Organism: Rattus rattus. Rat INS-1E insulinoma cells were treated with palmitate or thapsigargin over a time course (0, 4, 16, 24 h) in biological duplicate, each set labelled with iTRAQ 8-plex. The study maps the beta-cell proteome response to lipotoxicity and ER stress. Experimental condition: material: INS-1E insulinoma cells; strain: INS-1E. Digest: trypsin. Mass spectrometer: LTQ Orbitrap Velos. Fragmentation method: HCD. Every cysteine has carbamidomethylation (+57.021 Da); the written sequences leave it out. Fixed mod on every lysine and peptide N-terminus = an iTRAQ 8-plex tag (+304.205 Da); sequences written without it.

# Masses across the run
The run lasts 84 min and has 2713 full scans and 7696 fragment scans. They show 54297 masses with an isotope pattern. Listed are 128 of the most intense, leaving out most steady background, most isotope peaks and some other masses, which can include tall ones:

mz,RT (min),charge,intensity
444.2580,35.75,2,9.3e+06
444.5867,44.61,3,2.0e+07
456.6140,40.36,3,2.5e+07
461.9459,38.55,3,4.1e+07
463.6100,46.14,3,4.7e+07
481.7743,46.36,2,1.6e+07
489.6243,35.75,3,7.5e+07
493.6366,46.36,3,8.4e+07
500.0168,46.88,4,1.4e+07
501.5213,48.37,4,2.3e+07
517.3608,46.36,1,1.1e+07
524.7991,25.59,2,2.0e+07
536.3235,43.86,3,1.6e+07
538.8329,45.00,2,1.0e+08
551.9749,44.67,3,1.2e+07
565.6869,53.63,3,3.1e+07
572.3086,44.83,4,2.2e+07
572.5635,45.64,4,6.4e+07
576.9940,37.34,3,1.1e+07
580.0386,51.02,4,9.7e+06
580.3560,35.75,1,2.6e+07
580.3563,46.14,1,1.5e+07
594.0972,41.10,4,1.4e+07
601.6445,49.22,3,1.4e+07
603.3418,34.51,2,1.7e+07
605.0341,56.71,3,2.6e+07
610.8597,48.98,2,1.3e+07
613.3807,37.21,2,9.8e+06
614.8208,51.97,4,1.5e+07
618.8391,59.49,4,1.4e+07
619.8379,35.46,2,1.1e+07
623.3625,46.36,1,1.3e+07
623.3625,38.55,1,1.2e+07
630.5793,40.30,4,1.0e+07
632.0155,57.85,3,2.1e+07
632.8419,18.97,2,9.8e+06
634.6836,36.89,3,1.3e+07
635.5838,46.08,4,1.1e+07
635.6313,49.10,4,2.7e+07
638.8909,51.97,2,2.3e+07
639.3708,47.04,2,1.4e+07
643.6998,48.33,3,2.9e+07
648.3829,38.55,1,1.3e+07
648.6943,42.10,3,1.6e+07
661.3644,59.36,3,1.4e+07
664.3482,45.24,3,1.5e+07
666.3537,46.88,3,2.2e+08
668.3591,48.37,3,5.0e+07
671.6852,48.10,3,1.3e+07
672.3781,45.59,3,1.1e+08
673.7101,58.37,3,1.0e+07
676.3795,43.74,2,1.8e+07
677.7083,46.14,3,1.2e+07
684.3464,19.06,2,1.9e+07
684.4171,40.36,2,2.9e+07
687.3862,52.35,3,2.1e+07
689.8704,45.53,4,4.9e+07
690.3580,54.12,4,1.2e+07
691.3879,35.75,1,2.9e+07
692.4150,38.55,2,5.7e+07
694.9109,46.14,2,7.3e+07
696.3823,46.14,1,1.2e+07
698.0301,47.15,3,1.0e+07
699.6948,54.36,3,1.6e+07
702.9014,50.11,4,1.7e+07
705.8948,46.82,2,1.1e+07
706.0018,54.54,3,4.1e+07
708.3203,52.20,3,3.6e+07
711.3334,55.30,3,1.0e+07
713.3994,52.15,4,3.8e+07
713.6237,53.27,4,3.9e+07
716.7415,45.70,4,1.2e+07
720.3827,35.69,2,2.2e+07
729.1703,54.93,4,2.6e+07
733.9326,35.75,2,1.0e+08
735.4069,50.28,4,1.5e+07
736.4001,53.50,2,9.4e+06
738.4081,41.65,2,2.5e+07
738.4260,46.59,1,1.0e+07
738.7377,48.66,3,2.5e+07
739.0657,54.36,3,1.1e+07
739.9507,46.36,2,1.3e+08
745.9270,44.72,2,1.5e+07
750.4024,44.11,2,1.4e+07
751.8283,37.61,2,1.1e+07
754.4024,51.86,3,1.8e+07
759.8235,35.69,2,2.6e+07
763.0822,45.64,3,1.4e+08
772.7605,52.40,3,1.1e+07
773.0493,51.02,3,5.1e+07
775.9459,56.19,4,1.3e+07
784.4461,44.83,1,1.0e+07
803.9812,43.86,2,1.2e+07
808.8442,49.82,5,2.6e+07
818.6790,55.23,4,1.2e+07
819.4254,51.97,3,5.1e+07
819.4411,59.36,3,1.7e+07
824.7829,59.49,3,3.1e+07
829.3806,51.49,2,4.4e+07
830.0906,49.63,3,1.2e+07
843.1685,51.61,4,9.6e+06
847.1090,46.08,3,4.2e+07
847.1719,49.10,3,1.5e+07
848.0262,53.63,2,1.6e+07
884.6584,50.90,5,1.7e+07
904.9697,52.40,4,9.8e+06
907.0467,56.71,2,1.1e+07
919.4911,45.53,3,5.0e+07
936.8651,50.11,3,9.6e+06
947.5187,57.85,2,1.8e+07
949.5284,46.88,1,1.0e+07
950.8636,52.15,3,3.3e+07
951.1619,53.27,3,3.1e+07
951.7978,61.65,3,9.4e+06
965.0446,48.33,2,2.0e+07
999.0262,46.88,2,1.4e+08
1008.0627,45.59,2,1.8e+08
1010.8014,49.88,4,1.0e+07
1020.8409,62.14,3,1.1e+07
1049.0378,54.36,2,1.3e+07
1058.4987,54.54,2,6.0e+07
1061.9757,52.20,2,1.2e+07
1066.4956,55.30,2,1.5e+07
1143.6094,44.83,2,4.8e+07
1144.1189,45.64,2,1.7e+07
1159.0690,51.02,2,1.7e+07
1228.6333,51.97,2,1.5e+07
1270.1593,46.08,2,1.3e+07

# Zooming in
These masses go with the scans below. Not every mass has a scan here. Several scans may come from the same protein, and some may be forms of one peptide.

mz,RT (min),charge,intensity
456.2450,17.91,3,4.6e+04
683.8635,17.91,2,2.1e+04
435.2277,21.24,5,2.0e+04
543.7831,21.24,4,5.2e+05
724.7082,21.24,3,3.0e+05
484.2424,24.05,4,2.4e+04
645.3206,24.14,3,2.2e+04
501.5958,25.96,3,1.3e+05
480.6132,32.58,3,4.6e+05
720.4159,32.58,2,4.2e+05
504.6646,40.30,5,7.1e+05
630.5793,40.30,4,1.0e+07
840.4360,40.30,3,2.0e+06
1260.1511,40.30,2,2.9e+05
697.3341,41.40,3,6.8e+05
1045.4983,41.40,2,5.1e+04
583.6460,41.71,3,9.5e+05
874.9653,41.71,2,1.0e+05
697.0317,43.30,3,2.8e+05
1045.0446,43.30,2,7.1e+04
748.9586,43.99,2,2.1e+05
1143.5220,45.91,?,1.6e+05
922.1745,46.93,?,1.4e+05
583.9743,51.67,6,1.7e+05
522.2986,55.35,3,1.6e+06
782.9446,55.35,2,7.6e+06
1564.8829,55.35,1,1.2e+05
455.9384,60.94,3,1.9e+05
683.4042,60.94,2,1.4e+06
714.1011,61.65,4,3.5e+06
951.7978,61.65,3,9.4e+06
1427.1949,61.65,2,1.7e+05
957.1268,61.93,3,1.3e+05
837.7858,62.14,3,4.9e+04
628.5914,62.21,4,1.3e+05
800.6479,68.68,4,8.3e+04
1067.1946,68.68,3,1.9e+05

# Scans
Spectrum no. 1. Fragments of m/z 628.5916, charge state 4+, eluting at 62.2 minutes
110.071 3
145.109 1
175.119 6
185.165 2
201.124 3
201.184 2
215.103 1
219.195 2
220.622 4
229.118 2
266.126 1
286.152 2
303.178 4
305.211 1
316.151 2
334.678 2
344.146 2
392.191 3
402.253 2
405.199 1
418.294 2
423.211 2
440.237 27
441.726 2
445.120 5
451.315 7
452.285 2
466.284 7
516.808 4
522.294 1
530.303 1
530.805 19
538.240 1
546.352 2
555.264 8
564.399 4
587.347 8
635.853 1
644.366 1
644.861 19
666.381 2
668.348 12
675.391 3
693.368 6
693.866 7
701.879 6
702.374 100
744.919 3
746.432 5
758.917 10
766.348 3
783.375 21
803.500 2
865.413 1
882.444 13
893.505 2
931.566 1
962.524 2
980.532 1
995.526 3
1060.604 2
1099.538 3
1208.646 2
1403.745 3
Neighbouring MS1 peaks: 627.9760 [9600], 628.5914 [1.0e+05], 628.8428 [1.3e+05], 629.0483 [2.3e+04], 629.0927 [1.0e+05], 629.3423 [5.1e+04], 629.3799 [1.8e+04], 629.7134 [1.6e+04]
ID: TRLQQELDDLLVDLDHQR
Probability: 0.99
Protein: Myosin-9 (Myh9, Q62812, Rattus norvegicus)
Annotation: 110.071 [Imm-H] | 175.119 [y1] | 201.124 [int(LD-CO)] | 215.103 [int(VD)] | 220.622 [y3²⁺] | 229.118 [int(LD)] | 266.126 [int(HQ)] | 286.152 [y2-NH3] | 303.178 [y2] | 305.211 [cleaved tag] | 334.678 [y5²⁺] | 344.146 [int(LDD)] | 392.191 [y6²⁺] | 402.253 [b4²⁺] | 423.211 [y3-NH3] | 440.237 [y3] | 441.726 [y7²⁺] | 466.284 [b5²⁺] | 522.294 [b6-NH3²⁺] | 530.805 [b6²⁺] | 538.240 [y4-NH3] | 555.264 [y4] | 587.347 [b7²⁺] | 635.853 [b8-H2O²⁺] | 644.861 [b8²⁺] | 668.348 [y5] | 693.368 [b9-H2O²⁺] | 693.866 [b9-NH3²⁺] | 702.374 [b9²⁺] | 758.917 [b10²⁺] | 766.348 [y6-NH3] | 783.375 [y6] | 803.500 [b4] | 865.413 [y7-NH3] | 882.444 [y7] | 931.566 [b5] | 995.526 [y8] | 1060.604 [b6] | 1403.745 [b9]

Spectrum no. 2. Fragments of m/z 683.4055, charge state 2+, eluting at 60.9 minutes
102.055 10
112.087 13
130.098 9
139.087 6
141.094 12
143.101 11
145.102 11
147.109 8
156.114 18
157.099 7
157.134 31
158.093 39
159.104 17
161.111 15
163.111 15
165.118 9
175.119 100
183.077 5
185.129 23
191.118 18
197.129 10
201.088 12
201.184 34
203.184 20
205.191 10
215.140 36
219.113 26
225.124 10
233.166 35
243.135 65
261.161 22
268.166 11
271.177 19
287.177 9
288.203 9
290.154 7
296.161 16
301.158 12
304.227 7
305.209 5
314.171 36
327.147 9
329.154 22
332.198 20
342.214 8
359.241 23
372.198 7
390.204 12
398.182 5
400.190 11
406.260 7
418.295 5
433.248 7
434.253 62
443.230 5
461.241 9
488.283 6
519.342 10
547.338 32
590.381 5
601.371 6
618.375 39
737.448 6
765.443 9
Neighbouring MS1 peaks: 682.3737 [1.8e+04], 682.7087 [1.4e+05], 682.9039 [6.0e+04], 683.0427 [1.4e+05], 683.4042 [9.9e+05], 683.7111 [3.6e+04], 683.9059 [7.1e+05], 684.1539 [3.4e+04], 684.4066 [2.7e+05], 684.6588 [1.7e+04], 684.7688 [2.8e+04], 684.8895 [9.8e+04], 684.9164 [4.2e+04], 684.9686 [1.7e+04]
ID: ELAFLEALR
Probability: 0.99
Protein: Ethanolamine-phosphate cytidylyltransferase (Pcyt2, O88637, Rattus norvegicus)
Annotation: 102.055 [Imm-E] | 112.087 [Imm-R-NH3] | 158.093 [y1-NH3] | 175.119 [y1] | 271.177 [y2-NH3] | 288.203 [y2] | 296.161 [int(LEA-H2O)] | 305.209 [cleaved tag] | 314.171 [int(LEA)] | 332.198 [int(LAF)] | 342.214 [y3-NH3] | 359.241 [y3] | 372.198 [int(FLE-H2O)] | 390.204 [int(FLE)] | 406.260 [a1] | 434.253 [b1] | 461.241 [int(AFLE)] | 488.283 [y4] | 519.342 [a2] | 547.338 [b2] | 590.381 [a3] | 601.371 [y5] | 618.375 [b3] | 737.448 [a4] | 765.443 [b4]

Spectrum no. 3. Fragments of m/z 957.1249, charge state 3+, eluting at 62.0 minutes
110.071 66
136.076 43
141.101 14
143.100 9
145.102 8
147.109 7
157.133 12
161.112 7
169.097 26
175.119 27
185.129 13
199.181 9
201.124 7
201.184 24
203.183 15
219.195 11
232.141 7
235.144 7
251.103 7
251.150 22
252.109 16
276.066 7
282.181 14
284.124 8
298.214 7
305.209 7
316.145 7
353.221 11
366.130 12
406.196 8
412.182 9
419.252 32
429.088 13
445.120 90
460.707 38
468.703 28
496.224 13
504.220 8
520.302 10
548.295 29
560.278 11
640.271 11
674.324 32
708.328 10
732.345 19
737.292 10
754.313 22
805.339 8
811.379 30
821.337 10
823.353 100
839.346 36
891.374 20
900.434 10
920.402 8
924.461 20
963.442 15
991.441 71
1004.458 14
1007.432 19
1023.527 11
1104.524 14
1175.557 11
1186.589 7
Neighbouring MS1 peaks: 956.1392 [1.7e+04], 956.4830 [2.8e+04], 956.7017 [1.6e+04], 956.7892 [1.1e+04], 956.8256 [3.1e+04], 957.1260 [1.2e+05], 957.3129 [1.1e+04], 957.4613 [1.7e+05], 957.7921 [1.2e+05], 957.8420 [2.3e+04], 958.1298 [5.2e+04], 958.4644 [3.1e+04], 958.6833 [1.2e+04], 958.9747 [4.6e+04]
ID: NECDPALALLSDYVLHNSNTM[Dioxidation]R
Probability: 0.80
Protein: 26S proteasome non-ATPase regulatory subunit 2 (Psmd2, Q4FZT9, Rattus norvegicus), if the peptide is right
Annotation: 110.071 [Imm-H] | 136.076 [Imm-Y] | 141.101 [int(PA-CO)] | 157.133 [int(AL-CO)] | 169.097 [int(PA)] | 175.119 [y1] | 185.129 [int(AL)] | 201.124 [int(LS)] | 251.150 [int(LH)] | 252.109 [int(HN)] | 276.066 [int(CD)] | 282.181 [int(PAL)] | 284.124 [int(DPA)] | 298.214 [int(LAL)] | 305.209 [cleaved tag] | 316.145 [int(LSD)] | 353.221 [int(PALA)] | 366.130 [int(SDY)] | 419.252 [b1] | 520.302 [a2] | 548.295 [b2] | 640.271 [y5] | 708.328 [b3] | 737.292 [y6-NH3] | 754.313 [y6] | 805.339 [b4-H2O] | 823.353 [b4] | 891.374 [y7] | 920.402 [b5] | 963.442 [a6] | 991.441 [b6] | 1004.458 [y8] | 1104.524 [b7] | 1175.557 [b8]

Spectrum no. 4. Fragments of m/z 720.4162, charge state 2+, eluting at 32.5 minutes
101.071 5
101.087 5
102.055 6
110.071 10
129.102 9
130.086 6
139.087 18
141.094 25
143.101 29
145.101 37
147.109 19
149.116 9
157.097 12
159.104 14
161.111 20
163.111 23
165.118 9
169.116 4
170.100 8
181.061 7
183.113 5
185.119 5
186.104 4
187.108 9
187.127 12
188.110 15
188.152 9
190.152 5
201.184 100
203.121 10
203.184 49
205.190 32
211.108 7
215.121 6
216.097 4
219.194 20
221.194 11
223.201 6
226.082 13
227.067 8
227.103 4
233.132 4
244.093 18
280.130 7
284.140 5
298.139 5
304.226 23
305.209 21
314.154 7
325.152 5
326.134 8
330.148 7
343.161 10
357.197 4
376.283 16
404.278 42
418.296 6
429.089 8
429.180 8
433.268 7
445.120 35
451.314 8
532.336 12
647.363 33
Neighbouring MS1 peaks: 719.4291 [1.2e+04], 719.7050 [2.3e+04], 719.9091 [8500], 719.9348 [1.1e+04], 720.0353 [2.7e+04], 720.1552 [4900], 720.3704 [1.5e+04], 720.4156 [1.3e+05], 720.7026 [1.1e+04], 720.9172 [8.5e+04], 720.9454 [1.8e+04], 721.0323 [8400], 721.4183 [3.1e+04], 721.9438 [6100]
ID: VQDVENK
Probability: 0.90
Protein: ERO1-like protein alpha (Ero1a, Q8R4A1, Rattus norvegicus)
Annotation: 101.071 [Imm-Q] | 102.055 [Imm-E] | 305.209 [cleaved tag] | 376.283 [a1] | 404.278 [b1] | 451.314 [y1] | 532.336 [b2] | 647.363 [b3]

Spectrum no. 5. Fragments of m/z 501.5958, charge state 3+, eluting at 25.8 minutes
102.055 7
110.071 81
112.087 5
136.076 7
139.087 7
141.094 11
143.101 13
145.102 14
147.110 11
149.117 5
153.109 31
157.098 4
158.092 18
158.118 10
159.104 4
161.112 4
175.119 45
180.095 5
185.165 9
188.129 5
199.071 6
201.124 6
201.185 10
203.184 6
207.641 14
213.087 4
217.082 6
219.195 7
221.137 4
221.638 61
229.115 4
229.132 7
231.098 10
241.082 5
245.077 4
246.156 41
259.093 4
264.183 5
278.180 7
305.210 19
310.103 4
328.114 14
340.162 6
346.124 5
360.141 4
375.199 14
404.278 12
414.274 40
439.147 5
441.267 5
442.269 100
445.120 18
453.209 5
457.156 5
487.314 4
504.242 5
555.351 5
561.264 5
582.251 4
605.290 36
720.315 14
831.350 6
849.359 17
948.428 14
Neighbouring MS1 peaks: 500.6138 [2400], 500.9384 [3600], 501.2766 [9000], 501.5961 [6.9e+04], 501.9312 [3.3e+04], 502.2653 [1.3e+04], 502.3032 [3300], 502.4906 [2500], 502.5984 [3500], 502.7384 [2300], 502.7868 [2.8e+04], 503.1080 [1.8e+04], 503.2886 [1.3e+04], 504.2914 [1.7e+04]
ID: HIVEDTEEAR
Probability: 0.99
Protein: Methionine synthase (Mtr, Q9Z2Q4, Rattus norvegicus)
Annotation: 102.055 [Imm-E] | 110.071 [Imm-H] | 112.087 [Imm-R-NH3] | 158.092 [y1-NH3] | 175.119 [y1] | 199.071 [int(DT-H2O)] | 201.124 [int(VE-CO)] | 213.087 [int(TE-H2O)] | 217.082 [int(DT)] | 221.638 [b1²⁺] | 229.115 [int(VE)] | 229.132 [y2-NH3] | 231.098 [int(TE)] | 241.082 [int(EE-H2O)] | 245.077 [int(ED)] | 246.156 [y2] | 259.093 [int(EE)] | 278.180 [b2²⁺] | 305.210 [cleaved tag] | 328.114 [int(EDT-H2O)] | 346.124 [int(EDT)] | 360.141 [int(TEE)] | 375.199 [y3] | 414.274 [a1] | 442.269 [b1] | 504.242 [y4] | 555.351 [b2] | 605.290 [y5] | 720.315 [y6] | 831.350 [y7-H2O] | 849.359 [y7] | 948.428 [y8]

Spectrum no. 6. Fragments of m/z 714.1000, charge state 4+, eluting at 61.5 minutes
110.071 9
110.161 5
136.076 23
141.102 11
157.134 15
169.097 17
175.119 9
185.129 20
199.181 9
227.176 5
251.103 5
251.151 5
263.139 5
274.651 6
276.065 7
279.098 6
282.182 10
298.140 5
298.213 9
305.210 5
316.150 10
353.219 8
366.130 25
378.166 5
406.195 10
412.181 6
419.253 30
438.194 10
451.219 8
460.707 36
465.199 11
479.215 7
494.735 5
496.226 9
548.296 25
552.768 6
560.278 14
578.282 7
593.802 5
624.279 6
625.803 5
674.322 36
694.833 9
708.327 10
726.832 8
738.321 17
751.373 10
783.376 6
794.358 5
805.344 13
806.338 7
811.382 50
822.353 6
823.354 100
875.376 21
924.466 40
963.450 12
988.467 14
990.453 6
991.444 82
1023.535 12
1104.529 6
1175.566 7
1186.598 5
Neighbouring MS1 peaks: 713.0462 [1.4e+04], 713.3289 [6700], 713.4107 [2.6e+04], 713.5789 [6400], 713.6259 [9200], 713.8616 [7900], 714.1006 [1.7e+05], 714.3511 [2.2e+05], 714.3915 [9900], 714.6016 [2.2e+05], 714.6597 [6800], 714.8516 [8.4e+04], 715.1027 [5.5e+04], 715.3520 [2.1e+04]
ID: NECDPALALLSDYVLHNSNTM[Oxidation]R
Probability: 0.99
Protein: 26S proteasome non-ATPase regulatory subunit 2 (Psmd2, Q4FZT9, Rattus norvegicus)
Annotation: 110.071 [Imm-H] | 136.076 [Imm-Y] | 141.102 [int(PA-CO)] | 157.134 [int(AL-CO)] | 169.097 [int(PA)] | 175.119 [y1] | 185.129 [int(AL)] | 199.181 [int(LL-CO)] | 227.176 [int(LL)] | 251.103 [int(DY-CO)] | 251.151 [int(LH)] | 263.139 [int(YV)] | 276.065 [int(CD)] | 279.098 [int(DY)] | 282.182 [int(PAL)] | 298.140 [int(LSD-H2O)] | 298.213 [int(LAL)] | 305.210 [cleaved tag] | 316.150 [int(LSD)] | 353.219 [int(PALA)] | 366.130 [int(SDY)] | 378.166 [int(DYV)] | 406.195 [y7-CH4SO²⁺] | 419.253 [b1] | 438.194 [y7²⁺] | 465.199 [int(SDYV)] | 479.215 [int(LSDY)] | 494.735 [y8²⁺] | 548.296 [b2] | 560.278 [y14³⁺] | 593.802 [y10-CH4SO²⁺] | 624.279 [y5] | 625.803 [y10²⁺] | 674.322 [y6-CH4SO] | 694.833 [y12-CH4SO²⁺] | 708.327 [b3] | 726.832 [y12²⁺] | 738.321 [y6] | 751.373 [y13-CH4SO²⁺] | 783.376 [y13²⁺] | 805.344 [b4-H2O] | 806.338 [b4-NH3] | 811.382 [y7-CH4SO] | 823.354 [b4] | 875.376 [y7] | 924.466 [y8-CH4SO] | 963.450 [a6] | 988.467 [y8] | 991.444 [b6] | 1023.535 [y9-CH4SO] | 1104.529 [b7] | 1175.566 [b8] | 1186.598 [y10-CH4SO]

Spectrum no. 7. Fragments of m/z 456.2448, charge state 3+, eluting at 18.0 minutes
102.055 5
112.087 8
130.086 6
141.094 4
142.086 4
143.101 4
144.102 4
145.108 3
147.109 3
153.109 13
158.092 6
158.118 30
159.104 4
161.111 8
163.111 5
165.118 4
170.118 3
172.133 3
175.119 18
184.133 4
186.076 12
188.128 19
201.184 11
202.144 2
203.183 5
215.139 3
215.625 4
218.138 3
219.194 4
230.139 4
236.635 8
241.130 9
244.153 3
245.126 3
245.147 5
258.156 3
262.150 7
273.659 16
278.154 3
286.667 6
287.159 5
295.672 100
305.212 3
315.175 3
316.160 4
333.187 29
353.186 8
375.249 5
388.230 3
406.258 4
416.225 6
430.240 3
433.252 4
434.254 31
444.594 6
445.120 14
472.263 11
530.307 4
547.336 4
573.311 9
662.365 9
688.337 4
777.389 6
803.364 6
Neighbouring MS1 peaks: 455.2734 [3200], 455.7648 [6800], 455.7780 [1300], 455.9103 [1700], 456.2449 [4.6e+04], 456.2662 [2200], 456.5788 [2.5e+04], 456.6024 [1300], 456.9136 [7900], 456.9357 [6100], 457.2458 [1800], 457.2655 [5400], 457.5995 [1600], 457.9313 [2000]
ID: ELDDTRASR
Probability: 0.99
Protein: a variant or close relative of Myosin-9 (Myh9, Q62812, Rattus norvegicus)
Annotation: 102.055 [Imm-E] | 112.087 [Imm-R-NH3] | 158.092 [y1-NH3] | 175.119 [y1] | 236.635 [y4-NH3²⁺] | 245.126 [y2-NH3] | 245.147 [y4²⁺] | 258.156 [int(TR)] | 262.150 [y2] | 286.667 [y5-H2O²⁺] | 287.159 [y5-NH3²⁺] | 295.672 [y5²⁺] | 305.212 [cleaved tag] | 315.175 [y3-H2O] | 316.160 [y3-NH3] | 333.187 [y3] | 353.186 [y6²⁺] | 406.258 [a1] | 416.225 [int(TRAS)] | 434.254 [b1] | 472.263 [y4-NH3] | 547.336 [b2] | 573.311 [y5-NH3] | 662.365 [b3] | 688.337 [y6-NH3] | 777.389 [b4] | 803.364 [y7-NH3]

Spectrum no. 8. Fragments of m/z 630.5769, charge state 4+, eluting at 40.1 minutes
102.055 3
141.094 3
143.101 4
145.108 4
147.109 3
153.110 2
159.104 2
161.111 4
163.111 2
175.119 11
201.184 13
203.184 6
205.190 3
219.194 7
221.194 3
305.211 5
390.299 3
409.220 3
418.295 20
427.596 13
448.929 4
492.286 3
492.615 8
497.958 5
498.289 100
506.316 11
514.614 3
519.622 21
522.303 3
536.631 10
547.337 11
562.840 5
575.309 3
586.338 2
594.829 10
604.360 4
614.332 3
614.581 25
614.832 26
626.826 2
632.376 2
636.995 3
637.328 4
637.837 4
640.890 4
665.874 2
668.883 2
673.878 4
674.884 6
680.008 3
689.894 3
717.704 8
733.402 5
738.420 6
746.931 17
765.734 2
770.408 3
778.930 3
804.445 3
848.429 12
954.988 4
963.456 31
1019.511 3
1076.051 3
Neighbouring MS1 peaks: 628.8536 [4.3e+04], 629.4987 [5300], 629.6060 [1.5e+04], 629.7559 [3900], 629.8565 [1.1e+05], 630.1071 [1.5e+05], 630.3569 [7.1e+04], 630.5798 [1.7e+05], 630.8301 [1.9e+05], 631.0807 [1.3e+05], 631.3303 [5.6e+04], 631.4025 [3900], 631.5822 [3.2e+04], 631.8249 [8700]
ID: LEGEDDPDRSM[Oxidation]KLSFR
Probability: 0.99
Protein: Chromogranin-A (Chga, P10354, Rattus norvegicus)
Annotation: 102.055 [Imm-E] | 175.119 [y1] | 305.211 [cleaved tag] | 390.299 [a1] | 409.220 [y3] | 418.295 [b1] | 448.929 [y8³⁺] | 519.622 [y10³⁺] | 522.303 [y4] | 547.337 [b2] | 604.360 [b3] | 614.581 [precursor-CH4SO⁴⁺] | 614.832 [precursor-CH4SO⁴⁺+i] | 733.402 [b4] | 746.931 [y10-CH4SO²⁺] | 778.930 [y10²⁺] | 848.429 [b5] | 963.456 [b6]

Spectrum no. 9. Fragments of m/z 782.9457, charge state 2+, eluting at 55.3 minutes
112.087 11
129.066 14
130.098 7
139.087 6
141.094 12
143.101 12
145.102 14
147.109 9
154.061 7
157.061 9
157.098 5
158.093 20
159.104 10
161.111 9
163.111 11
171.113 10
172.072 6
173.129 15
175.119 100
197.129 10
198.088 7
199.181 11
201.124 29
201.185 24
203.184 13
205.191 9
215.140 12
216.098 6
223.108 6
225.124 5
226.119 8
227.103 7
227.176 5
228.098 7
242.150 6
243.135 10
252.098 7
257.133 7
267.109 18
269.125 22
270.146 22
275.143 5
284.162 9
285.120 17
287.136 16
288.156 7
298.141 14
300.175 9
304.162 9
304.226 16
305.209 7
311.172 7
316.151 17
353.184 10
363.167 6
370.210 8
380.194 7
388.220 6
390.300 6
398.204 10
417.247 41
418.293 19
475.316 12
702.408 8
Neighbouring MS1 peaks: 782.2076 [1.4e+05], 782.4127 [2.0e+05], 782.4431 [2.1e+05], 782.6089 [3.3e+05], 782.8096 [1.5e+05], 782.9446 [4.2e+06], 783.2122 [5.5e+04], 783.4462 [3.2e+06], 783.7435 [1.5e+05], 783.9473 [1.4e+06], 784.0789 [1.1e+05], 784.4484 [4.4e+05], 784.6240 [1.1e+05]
ID: IGASSLLSDIER
Probability: 0.90
Protein: deoxyribose-phosphate aldolase (Dera, F1M1H0, Rattus norvegicus)
Annotation: 112.087 [Imm-R-NH3] | 158.093 [y1-NH3] | 175.119 [y1] | 198.088 [int(GAS-H2O)] | 216.098 [int(GAS)] | 270.146 [int(SSL-H2O)] | 287.136 [y2-NH3] | 288.156 [int(SSL)] | 298.141 [int(LSD-H2O)] | 304.162 [y2] | 305.209 [cleaved tag] | 316.151 [int(LSD)] | 390.300 [a1] | 417.247 [y3] | 418.293 [b1] | 475.316 [b2] | 702.408 [b5-H2O]

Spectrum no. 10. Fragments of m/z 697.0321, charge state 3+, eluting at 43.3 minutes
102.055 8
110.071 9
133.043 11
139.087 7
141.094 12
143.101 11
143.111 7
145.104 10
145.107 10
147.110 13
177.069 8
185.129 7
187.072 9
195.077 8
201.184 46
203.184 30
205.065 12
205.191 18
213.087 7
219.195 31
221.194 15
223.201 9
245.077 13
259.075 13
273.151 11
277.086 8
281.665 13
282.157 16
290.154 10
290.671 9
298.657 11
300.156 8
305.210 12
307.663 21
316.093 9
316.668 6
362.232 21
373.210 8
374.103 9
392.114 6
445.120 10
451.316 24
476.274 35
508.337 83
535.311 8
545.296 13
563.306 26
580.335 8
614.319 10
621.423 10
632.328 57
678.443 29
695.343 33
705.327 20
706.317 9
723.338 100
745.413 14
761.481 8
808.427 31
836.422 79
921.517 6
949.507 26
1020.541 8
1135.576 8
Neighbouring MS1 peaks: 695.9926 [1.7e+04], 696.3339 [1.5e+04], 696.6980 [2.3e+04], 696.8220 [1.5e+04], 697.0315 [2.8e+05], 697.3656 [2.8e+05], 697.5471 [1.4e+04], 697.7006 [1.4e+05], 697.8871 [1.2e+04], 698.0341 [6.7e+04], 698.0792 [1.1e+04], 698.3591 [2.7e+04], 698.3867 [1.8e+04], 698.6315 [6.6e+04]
ID: GNSCILADEM[Oxidation]GLGK
Probability: 0.99
Protein: Chromodomain helicase DNA binding protein 1 (Predicted) (Chd1, A6KB55, Rattus norvegicus)
Annotation: 102.055 [Imm-E] | 133.043 [Imm-C(cam)] | 177.069 [int(M[Oxidation]G-CO)] | 185.129 [int(LA)] | 187.072 [int(AD)] | 205.065 [int(M[Oxidation]G)] | 245.077 [int(DE)] | 259.075 [int(EM[Oxidation]-H2O)] | 277.086 [int(EM[Oxidation])] | 300.156 [int(LAD)] | 305.210 [cleaved tag] | 362.232 [b1] | 374.103 [int(DEM[Oxidation]-H2O)] | 392.114 [int(DEM[Oxidation])] | 451.316 [y1] | 476.274 [b2] | 508.337 [y2] | 535.311 [a3] | 545.296 [b3-H2O] | 563.306 [b3] | 621.423 [y3] | 678.443 [y4] | 695.343 [a4] | 705.327 [b4-H2O] | 706.317 [b4-NH3] | 723.338 [b4] | 761.481 [y5-CH4SO] | 808.427 [a5] | 836.422 [b5] | 921.517 [a6] | 949.507 [b6] | 1020.541 [b7] | 1135.576 [b8]

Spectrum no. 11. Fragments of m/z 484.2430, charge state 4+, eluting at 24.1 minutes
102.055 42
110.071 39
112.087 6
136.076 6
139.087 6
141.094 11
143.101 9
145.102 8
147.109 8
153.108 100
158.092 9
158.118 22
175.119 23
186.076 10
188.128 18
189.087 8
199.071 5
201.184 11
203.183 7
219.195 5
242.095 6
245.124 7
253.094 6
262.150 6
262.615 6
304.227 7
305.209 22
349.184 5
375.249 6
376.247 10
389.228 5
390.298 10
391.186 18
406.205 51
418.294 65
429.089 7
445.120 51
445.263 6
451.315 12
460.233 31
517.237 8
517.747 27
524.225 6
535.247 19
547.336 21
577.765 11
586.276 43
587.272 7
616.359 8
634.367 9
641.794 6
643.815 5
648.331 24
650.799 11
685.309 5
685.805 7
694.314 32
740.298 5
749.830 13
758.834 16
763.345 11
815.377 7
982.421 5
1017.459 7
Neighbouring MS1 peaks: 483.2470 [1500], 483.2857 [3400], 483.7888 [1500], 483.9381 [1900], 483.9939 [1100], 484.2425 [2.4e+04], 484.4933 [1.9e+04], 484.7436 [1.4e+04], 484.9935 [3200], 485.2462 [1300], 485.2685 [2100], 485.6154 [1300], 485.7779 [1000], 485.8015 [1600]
ID: LESEHDRDLEGSSR
Probability: 0.99
Protein: Zinc finger CCCH type containing 13 (Zc3h13, E9PSN4, Rattus norvegicus)
Annotation: 102.055 [Imm-E] | 110.071 [Imm-H] | 112.087 [Imm-R-NH3] | 158.092 [y1-NH3] | 175.119 [y1] | 245.124 [y2-NH3] | 253.094 [int(HD)] | 262.150 [y2] | 305.209 [cleaved tag] | 349.184 [y3] | 390.298 [a1] | 391.186 [y10³⁺] | 406.205 [y4] | 418.294 [b1] | 460.233 [y8²⁺] | 517.237 [y5-H2O] | 517.747 [y9²⁺] | 524.225 [int(HDRD)] | 535.247 [y5] | 547.336 [b2] | 577.765 [y10-NH3²⁺] | 586.276 [y10²⁺] | 616.359 [b3-H2O] | 634.367 [b3] | 641.794 [y11-H2O²⁺] | 643.815 [b8²⁺] | 648.331 [y6] | 650.799 [y11²⁺] | 685.309 [y12-H2O²⁺] | 685.805 [y12-NH3²⁺] | 694.314 [y12²⁺] | 749.830 [y13-H2O²⁺] | 758.834 [y13²⁺] | 1017.459 [y9-NH3]

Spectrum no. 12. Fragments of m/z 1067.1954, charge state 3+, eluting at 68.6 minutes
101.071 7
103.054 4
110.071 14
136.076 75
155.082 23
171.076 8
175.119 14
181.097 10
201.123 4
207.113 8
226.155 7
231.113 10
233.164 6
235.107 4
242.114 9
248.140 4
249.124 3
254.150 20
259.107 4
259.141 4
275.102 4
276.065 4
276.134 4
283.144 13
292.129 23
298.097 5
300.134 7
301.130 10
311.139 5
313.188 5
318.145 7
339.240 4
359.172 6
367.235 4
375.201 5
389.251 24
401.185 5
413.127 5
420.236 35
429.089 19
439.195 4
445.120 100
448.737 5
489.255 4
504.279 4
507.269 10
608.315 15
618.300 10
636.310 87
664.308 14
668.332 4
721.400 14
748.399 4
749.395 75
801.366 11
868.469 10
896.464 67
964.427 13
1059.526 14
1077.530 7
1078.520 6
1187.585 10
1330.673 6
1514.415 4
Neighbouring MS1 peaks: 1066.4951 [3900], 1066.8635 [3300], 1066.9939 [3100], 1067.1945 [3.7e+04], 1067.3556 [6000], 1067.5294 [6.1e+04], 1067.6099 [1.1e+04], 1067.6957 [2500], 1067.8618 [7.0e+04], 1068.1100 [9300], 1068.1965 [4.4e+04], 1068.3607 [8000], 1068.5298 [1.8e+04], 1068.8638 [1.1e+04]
ID: DSEIFYQFTSFLSPGVIYHCDLTR
Probability: 0.99
Protein: Prolyl endopeptidase (Prep, O70196, Rattus norvegicus)
Annotation: 101.071 [Imm-Q] | 110.071 [Imm-H] | 136.076 [Imm-Y] | 155.082 [int(PG)] | 175.119 [y1] | 201.123 [int(LS)] | 207.113 [int(SF-CO)] | 231.113 [int(FT-H2O)] | 235.107 [int(SF)] | 242.114 [int(SPG)] | 248.140 [int(QF-CO)] | 249.124 [int(FT)] | 254.150 [int(PGV)] | 259.141 [y2-NH3] | 276.065 [int(CD)] | 276.134 [int(QF)] | 283.144 [int(FY-CO)] | 292.129 [int(YQ)] | 298.097 [int(HC)] | 301.130 [int(YH)] | 311.139 [int(FY)] | 367.235 [int(PGVI)] | 389.251 [y3] | 401.185 [y6²⁺] | 413.127 [int(HCD)] | 420.236 [b1] | 439.195 [int(FYQ)] | 489.255 [b2-H2O] | 504.279 [y4] | 507.269 [b2] | 608.315 [a3] | 618.300 [b3-H2O] | 636.310 [b3] | 664.308 [y5] | 721.400 [a4] | 749.395 [b4] | 801.366 [y6] | 868.469 [a5] | 896.464 [b5] | 964.427 [y7] | 1059.526 [b6] | 1187.585 [b7] | 1330.673 [y11]

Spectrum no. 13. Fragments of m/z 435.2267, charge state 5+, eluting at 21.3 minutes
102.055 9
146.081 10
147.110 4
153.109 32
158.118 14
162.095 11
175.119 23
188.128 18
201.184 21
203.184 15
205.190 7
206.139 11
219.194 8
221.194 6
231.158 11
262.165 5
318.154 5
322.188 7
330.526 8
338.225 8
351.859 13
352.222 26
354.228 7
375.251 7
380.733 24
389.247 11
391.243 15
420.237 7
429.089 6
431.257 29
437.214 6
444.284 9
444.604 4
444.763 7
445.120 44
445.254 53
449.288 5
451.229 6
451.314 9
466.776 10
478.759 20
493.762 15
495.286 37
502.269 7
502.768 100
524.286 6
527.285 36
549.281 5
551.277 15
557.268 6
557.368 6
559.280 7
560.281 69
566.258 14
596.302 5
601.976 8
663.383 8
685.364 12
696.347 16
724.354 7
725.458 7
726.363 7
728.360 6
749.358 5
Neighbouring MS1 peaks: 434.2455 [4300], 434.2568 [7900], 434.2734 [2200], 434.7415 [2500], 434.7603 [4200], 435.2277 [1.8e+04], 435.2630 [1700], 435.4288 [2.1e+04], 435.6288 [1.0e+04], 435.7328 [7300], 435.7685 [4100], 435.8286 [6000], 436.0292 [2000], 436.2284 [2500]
ID: RLEGEDDPDRSM[Oxidation]K
Probability: 0.99
Protein: Chromogranin-A (Chga, P10354, Rattus norvegicus)
Annotation: 102.055 [Imm-E] | 231.158 [b1²⁺] | 351.859 [y6³⁺] | 352.222 [b3²⁺] | 380.733 [b4²⁺] | 445.254 [b5²⁺] | 451.314 [y1] | 478.759 [y5²⁺] | 493.762 [b6-H2O²⁺] | 495.286 [y6-CH4SO²⁺] | 502.768 [b6²⁺] | 527.285 [y6²⁺] | 551.277 [b7-H2O²⁺] | 557.368 [b2-NH3] | 560.281 [b7²⁺]

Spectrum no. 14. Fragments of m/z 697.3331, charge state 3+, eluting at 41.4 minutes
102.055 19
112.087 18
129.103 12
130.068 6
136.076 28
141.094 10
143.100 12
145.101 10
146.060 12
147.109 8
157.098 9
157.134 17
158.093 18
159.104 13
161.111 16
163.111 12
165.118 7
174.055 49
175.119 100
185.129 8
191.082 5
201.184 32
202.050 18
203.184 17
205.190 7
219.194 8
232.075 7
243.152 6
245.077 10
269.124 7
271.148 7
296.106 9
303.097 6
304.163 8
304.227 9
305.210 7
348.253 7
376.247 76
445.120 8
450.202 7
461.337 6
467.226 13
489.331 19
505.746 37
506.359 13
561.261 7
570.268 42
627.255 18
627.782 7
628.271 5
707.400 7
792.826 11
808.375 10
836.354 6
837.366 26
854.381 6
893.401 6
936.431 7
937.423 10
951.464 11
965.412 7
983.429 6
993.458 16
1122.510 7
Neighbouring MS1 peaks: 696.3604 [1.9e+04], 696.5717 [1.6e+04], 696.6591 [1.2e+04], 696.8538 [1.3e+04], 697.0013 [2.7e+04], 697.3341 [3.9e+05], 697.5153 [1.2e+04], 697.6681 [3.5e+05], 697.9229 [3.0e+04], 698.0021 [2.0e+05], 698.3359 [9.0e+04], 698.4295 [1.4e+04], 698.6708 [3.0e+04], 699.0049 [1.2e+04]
ID: ALW[Dioxidation]EDEGVRACYER
Probability: 0.90
Protein: Guanine nucleotide-binding protein G(s) subunit alpha isoforms short (Gnas, P63095, Rattus norvegicus)
Annotation: 102.055 [Imm-E] | 112.087 [Imm-R-NH3] | 129.103 [int(GV-CO)] | 136.076 [Imm-Y] | 157.098 [int(GV)] | 158.093 [y1-NH3] | 175.119 [y1] | 232.075 [int(AC)] | 245.077 [int(ED)] | 304.163 [y2] | 305.210 [cleaved tag] | 348.253 [a1] | 376.247 [b1] | 450.202 [y3-NH3] | 461.337 [a2] | 467.226 [y3] | 489.331 [b2] | 505.746 [y8²⁺] | 561.261 [y9-H2O²⁺] | 570.268 [y9²⁺] | 627.255 [y4] | 627.782 [y10²⁺] | 707.400 [b3] | 792.826 [y12-NH3²⁺] | 837.366 [y6-NH3] | 854.381 [y6] | 936.431 [y7-NH3] | 951.464 [b5] | 993.458 [y8-NH3] | 1122.510 [y9-NH3]

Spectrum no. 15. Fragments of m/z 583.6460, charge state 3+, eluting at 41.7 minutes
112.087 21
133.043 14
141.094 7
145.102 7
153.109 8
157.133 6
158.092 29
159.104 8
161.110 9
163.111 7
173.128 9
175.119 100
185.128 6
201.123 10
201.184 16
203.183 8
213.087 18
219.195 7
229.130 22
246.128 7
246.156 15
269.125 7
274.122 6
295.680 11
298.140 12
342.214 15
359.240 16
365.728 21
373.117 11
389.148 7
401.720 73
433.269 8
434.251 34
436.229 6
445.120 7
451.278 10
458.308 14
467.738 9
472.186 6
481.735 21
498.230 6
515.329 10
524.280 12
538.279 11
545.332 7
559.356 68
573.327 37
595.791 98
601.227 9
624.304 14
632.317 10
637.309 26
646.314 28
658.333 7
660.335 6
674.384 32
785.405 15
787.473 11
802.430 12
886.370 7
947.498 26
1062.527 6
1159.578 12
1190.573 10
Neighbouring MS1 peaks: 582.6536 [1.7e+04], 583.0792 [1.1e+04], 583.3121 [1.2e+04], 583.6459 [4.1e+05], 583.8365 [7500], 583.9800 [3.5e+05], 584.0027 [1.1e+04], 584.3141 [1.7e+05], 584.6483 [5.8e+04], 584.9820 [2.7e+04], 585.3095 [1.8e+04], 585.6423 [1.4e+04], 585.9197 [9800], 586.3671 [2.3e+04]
ID: ERPDCLDTVLAR
Probability: 0.99
Protein: Vacuolar protein sorting-associated protein 18 homolog (Vps18, F7F0E9, Rattus norvegicus)
Annotation: 112.087 [Imm-R-NH3] | 133.043 [Imm-C(cam)] | 157.133 [int(LA-CO)] | 158.092 [y1-NH3] | 173.128 [int(TV-CO)] | 175.119 [y1] | 185.128 [int(LA)] | 201.123 [int(TV)] | 213.087 [int(PD)] | 229.130 [y2-NH3] | 246.128 [int(CL-CO)] | 246.156 [y2] | 274.122 [int(CL)] | 295.680 [b2²⁺] | 342.214 [y3-NH3] | 359.240 [y3] | 373.117 [int(PDC)] | 389.148 [int(DCL)] | 401.720 [b4²⁺] | 434.251 [b1] | 458.308 [y4] | 481.735 [b5²⁺] | 538.279 [b6²⁺] | 559.356 [y5] | 573.327 [b2-NH3] | 595.791 [b7²⁺] | 601.227 [int(PDCLD)] | 637.309 [b8-H2O²⁺] | 646.314 [b8²⁺] | 658.333 [y11²⁺] | 674.384 [y6] | 785.405 [b4-NH3] | 787.473 [y7] | 802.430 [b4] | 947.498 [y8] | 1062.527 [y9] | 1159.578 [y10] | 1190.573 [b7]

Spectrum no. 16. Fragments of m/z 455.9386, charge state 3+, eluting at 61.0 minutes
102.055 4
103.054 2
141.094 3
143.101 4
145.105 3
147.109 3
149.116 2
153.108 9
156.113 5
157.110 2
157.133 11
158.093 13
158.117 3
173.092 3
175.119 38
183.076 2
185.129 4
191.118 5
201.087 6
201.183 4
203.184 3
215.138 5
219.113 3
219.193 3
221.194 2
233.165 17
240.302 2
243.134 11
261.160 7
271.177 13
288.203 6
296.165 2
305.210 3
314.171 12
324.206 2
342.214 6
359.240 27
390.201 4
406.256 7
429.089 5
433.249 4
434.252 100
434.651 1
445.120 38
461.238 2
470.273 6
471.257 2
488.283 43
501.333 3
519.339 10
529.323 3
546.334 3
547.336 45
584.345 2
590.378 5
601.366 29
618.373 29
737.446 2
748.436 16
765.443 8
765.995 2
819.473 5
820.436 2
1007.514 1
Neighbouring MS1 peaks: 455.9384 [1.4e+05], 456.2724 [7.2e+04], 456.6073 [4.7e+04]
Same neutral mass as scan 2, in a different charge state and at about the same time. Recurring here: that scan's b2, b3, b4, y1, y2, y3, y4 and y5.
ID: ELAFLEALR
Probability: 0.99
Protein: Ethanolamine-phosphate cytidylyltransferase (Pcyt2, O88637, Rattus norvegicus)
Annotation: 102.055 [Imm-E] | 157.110 [y1-H2O] | 157.133 [int(LA-CO)] | 158.093 [y1-NH3] | 173.092 [int(EA-CO)] | 175.119 [y1] | 183.076 [int(EA-H2O)] | 185.129 [int(LA)] | 191.118 [int(AF-CO)] | 201.087 [int(EA)] | 215.138 [int(LE-CO)] | 219.113 [int(AF)] | 233.165 [int(FL-CO)] | 243.134 [int(LE)] | 261.160 [int(FL)] | 271.177 [y2-NH3] | 288.203 [y2] | 296.165 [int(LEA-H2O)] | 305.210 [cleaved tag] | 314.171 [int(LEA)] | 342.214 [y3-NH3] | 359.240 [y3] | 390.201 [int(FLE)] | 406.256 [a1] | 434.252 [b1] | 461.238 [int(AFLE)] | 470.273 [y4-H2O] | 471.257 [y4-NH3] | 488.283 [y4] | 519.339 [a2] | 529.323 [b2-H2O] | 547.336 [b2] | 584.345 [y5-NH3] | 590.378 [a3] | 601.366 [y5] | 618.373 [b3] | 737.446 [a4] | 748.436 [y6] | 765.443 [b4] | 819.473 [y7]

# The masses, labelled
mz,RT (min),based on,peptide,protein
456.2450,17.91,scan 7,ELDDTRASR,a variant or close relative of Myh9
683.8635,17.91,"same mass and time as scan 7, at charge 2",ELDDTRASR,a variant or close relative of Myh9
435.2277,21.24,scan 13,RLEGEDDPDRSM[Oxidation]K,Chga
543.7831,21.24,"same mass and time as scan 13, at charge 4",RLEGEDDPDRSM[Oxidation]K,Chga
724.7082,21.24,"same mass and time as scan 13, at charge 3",RLEGEDDPDRSM[Oxidation]K,Chga
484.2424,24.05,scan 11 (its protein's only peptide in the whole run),LESEHDRDLEGSSR,Zc3h13 (rests on one peptide)
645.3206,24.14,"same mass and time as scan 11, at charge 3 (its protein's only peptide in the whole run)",LESEHDRDLEGSSR,Zc3h13 (rests on one peptide)
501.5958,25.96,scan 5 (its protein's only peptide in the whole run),HIVEDTEEAR,Mtr (rests on one peptide)
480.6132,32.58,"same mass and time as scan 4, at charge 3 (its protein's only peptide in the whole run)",VQDVENK,Ero1a (rests on one peptide)
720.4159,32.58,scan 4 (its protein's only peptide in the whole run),VQDVENK,Ero1a (rests on one peptide)
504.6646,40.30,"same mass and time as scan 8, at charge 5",LEGEDDPDRSM[Oxidation]KLSFR,Chga
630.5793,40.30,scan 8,LEGEDDPDRSM[Oxidation]KLSFR,Chga
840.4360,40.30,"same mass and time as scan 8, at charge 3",LEGEDDPDRSM[Oxidation]KLSFR,Chga
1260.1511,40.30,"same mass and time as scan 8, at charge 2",LEGEDDPDRSM[Oxidation]KLSFR,Chga
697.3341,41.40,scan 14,ALW[Dioxidation]EDEGVRACYER,Gnas
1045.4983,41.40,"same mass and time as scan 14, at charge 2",ALW[Dioxidation]EDEGVRACYER,Gnas
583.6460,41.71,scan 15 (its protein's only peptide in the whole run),ERPDCLDTVLAR,Vps18 (rests on one peptide)
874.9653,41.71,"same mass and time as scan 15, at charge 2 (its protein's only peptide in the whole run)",ERPDCLDTVLAR,Vps18 (rests on one peptide)
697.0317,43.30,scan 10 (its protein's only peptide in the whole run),GNSCILADEM[Oxidation]GLGK,Chd1 (rests on one peptide)
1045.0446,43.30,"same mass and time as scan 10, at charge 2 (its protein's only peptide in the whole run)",GNSCILADEM[Oxidation]GLGK,Chd1 (rests on one peptide)
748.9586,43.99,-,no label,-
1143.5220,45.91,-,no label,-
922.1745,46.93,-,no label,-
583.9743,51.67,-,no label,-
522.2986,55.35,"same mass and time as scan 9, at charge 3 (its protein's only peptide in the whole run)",IGASSLLSDIER,Dera (rests on one peptide)
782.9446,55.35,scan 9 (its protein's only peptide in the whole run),IGASSLLSDIER,Dera (rests on one peptide)
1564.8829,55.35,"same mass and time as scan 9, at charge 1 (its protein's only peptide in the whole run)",IGASSLLSDIER,Dera (rests on one peptide)
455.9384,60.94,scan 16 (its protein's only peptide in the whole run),ELAFLEALR,Pcyt2 (rests on one peptide)
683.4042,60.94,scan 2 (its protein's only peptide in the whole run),ELAFLEALR,Pcyt2 (rests on one peptide)
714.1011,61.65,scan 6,NECDPALALLSDYVLHNSNTM[Oxidation]R,Psmd2
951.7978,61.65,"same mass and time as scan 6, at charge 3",NECDPALALLSDYVLHNSNTM[Oxidation]R,Psmd2
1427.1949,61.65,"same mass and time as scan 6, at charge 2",NECDPALALLSDYVLHNSNTM[Oxidation]R,Psmd2
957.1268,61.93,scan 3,NECDPALALLSDYVLHNSNTM[Dioxidation]R (uncertain),"Psmd2, if the peptide is right"
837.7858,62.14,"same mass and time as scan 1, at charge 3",TRLQQELDDLLVDLDHQR,Myh9
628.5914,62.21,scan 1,TRLQQELDDLLVDLDHQR,Myh9
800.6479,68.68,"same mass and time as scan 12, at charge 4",DSEIFYQFTSFLSPGVIYHCDLTR,Prep
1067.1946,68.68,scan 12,DSEIFYQFTSFLSPGVIYHCDLTR,Prep

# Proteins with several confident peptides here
- Scans 1 and 7: 2 peptides of Myosin-9 (Myh9, Q62812, Rattus norvegicus) or of its close relatives.
- Scans 8 and 13: 2 peptides of Chromogranin-A (Chga, P10354, Rattus norvegicus). These scans cover residues 376-392 of its 466 residues.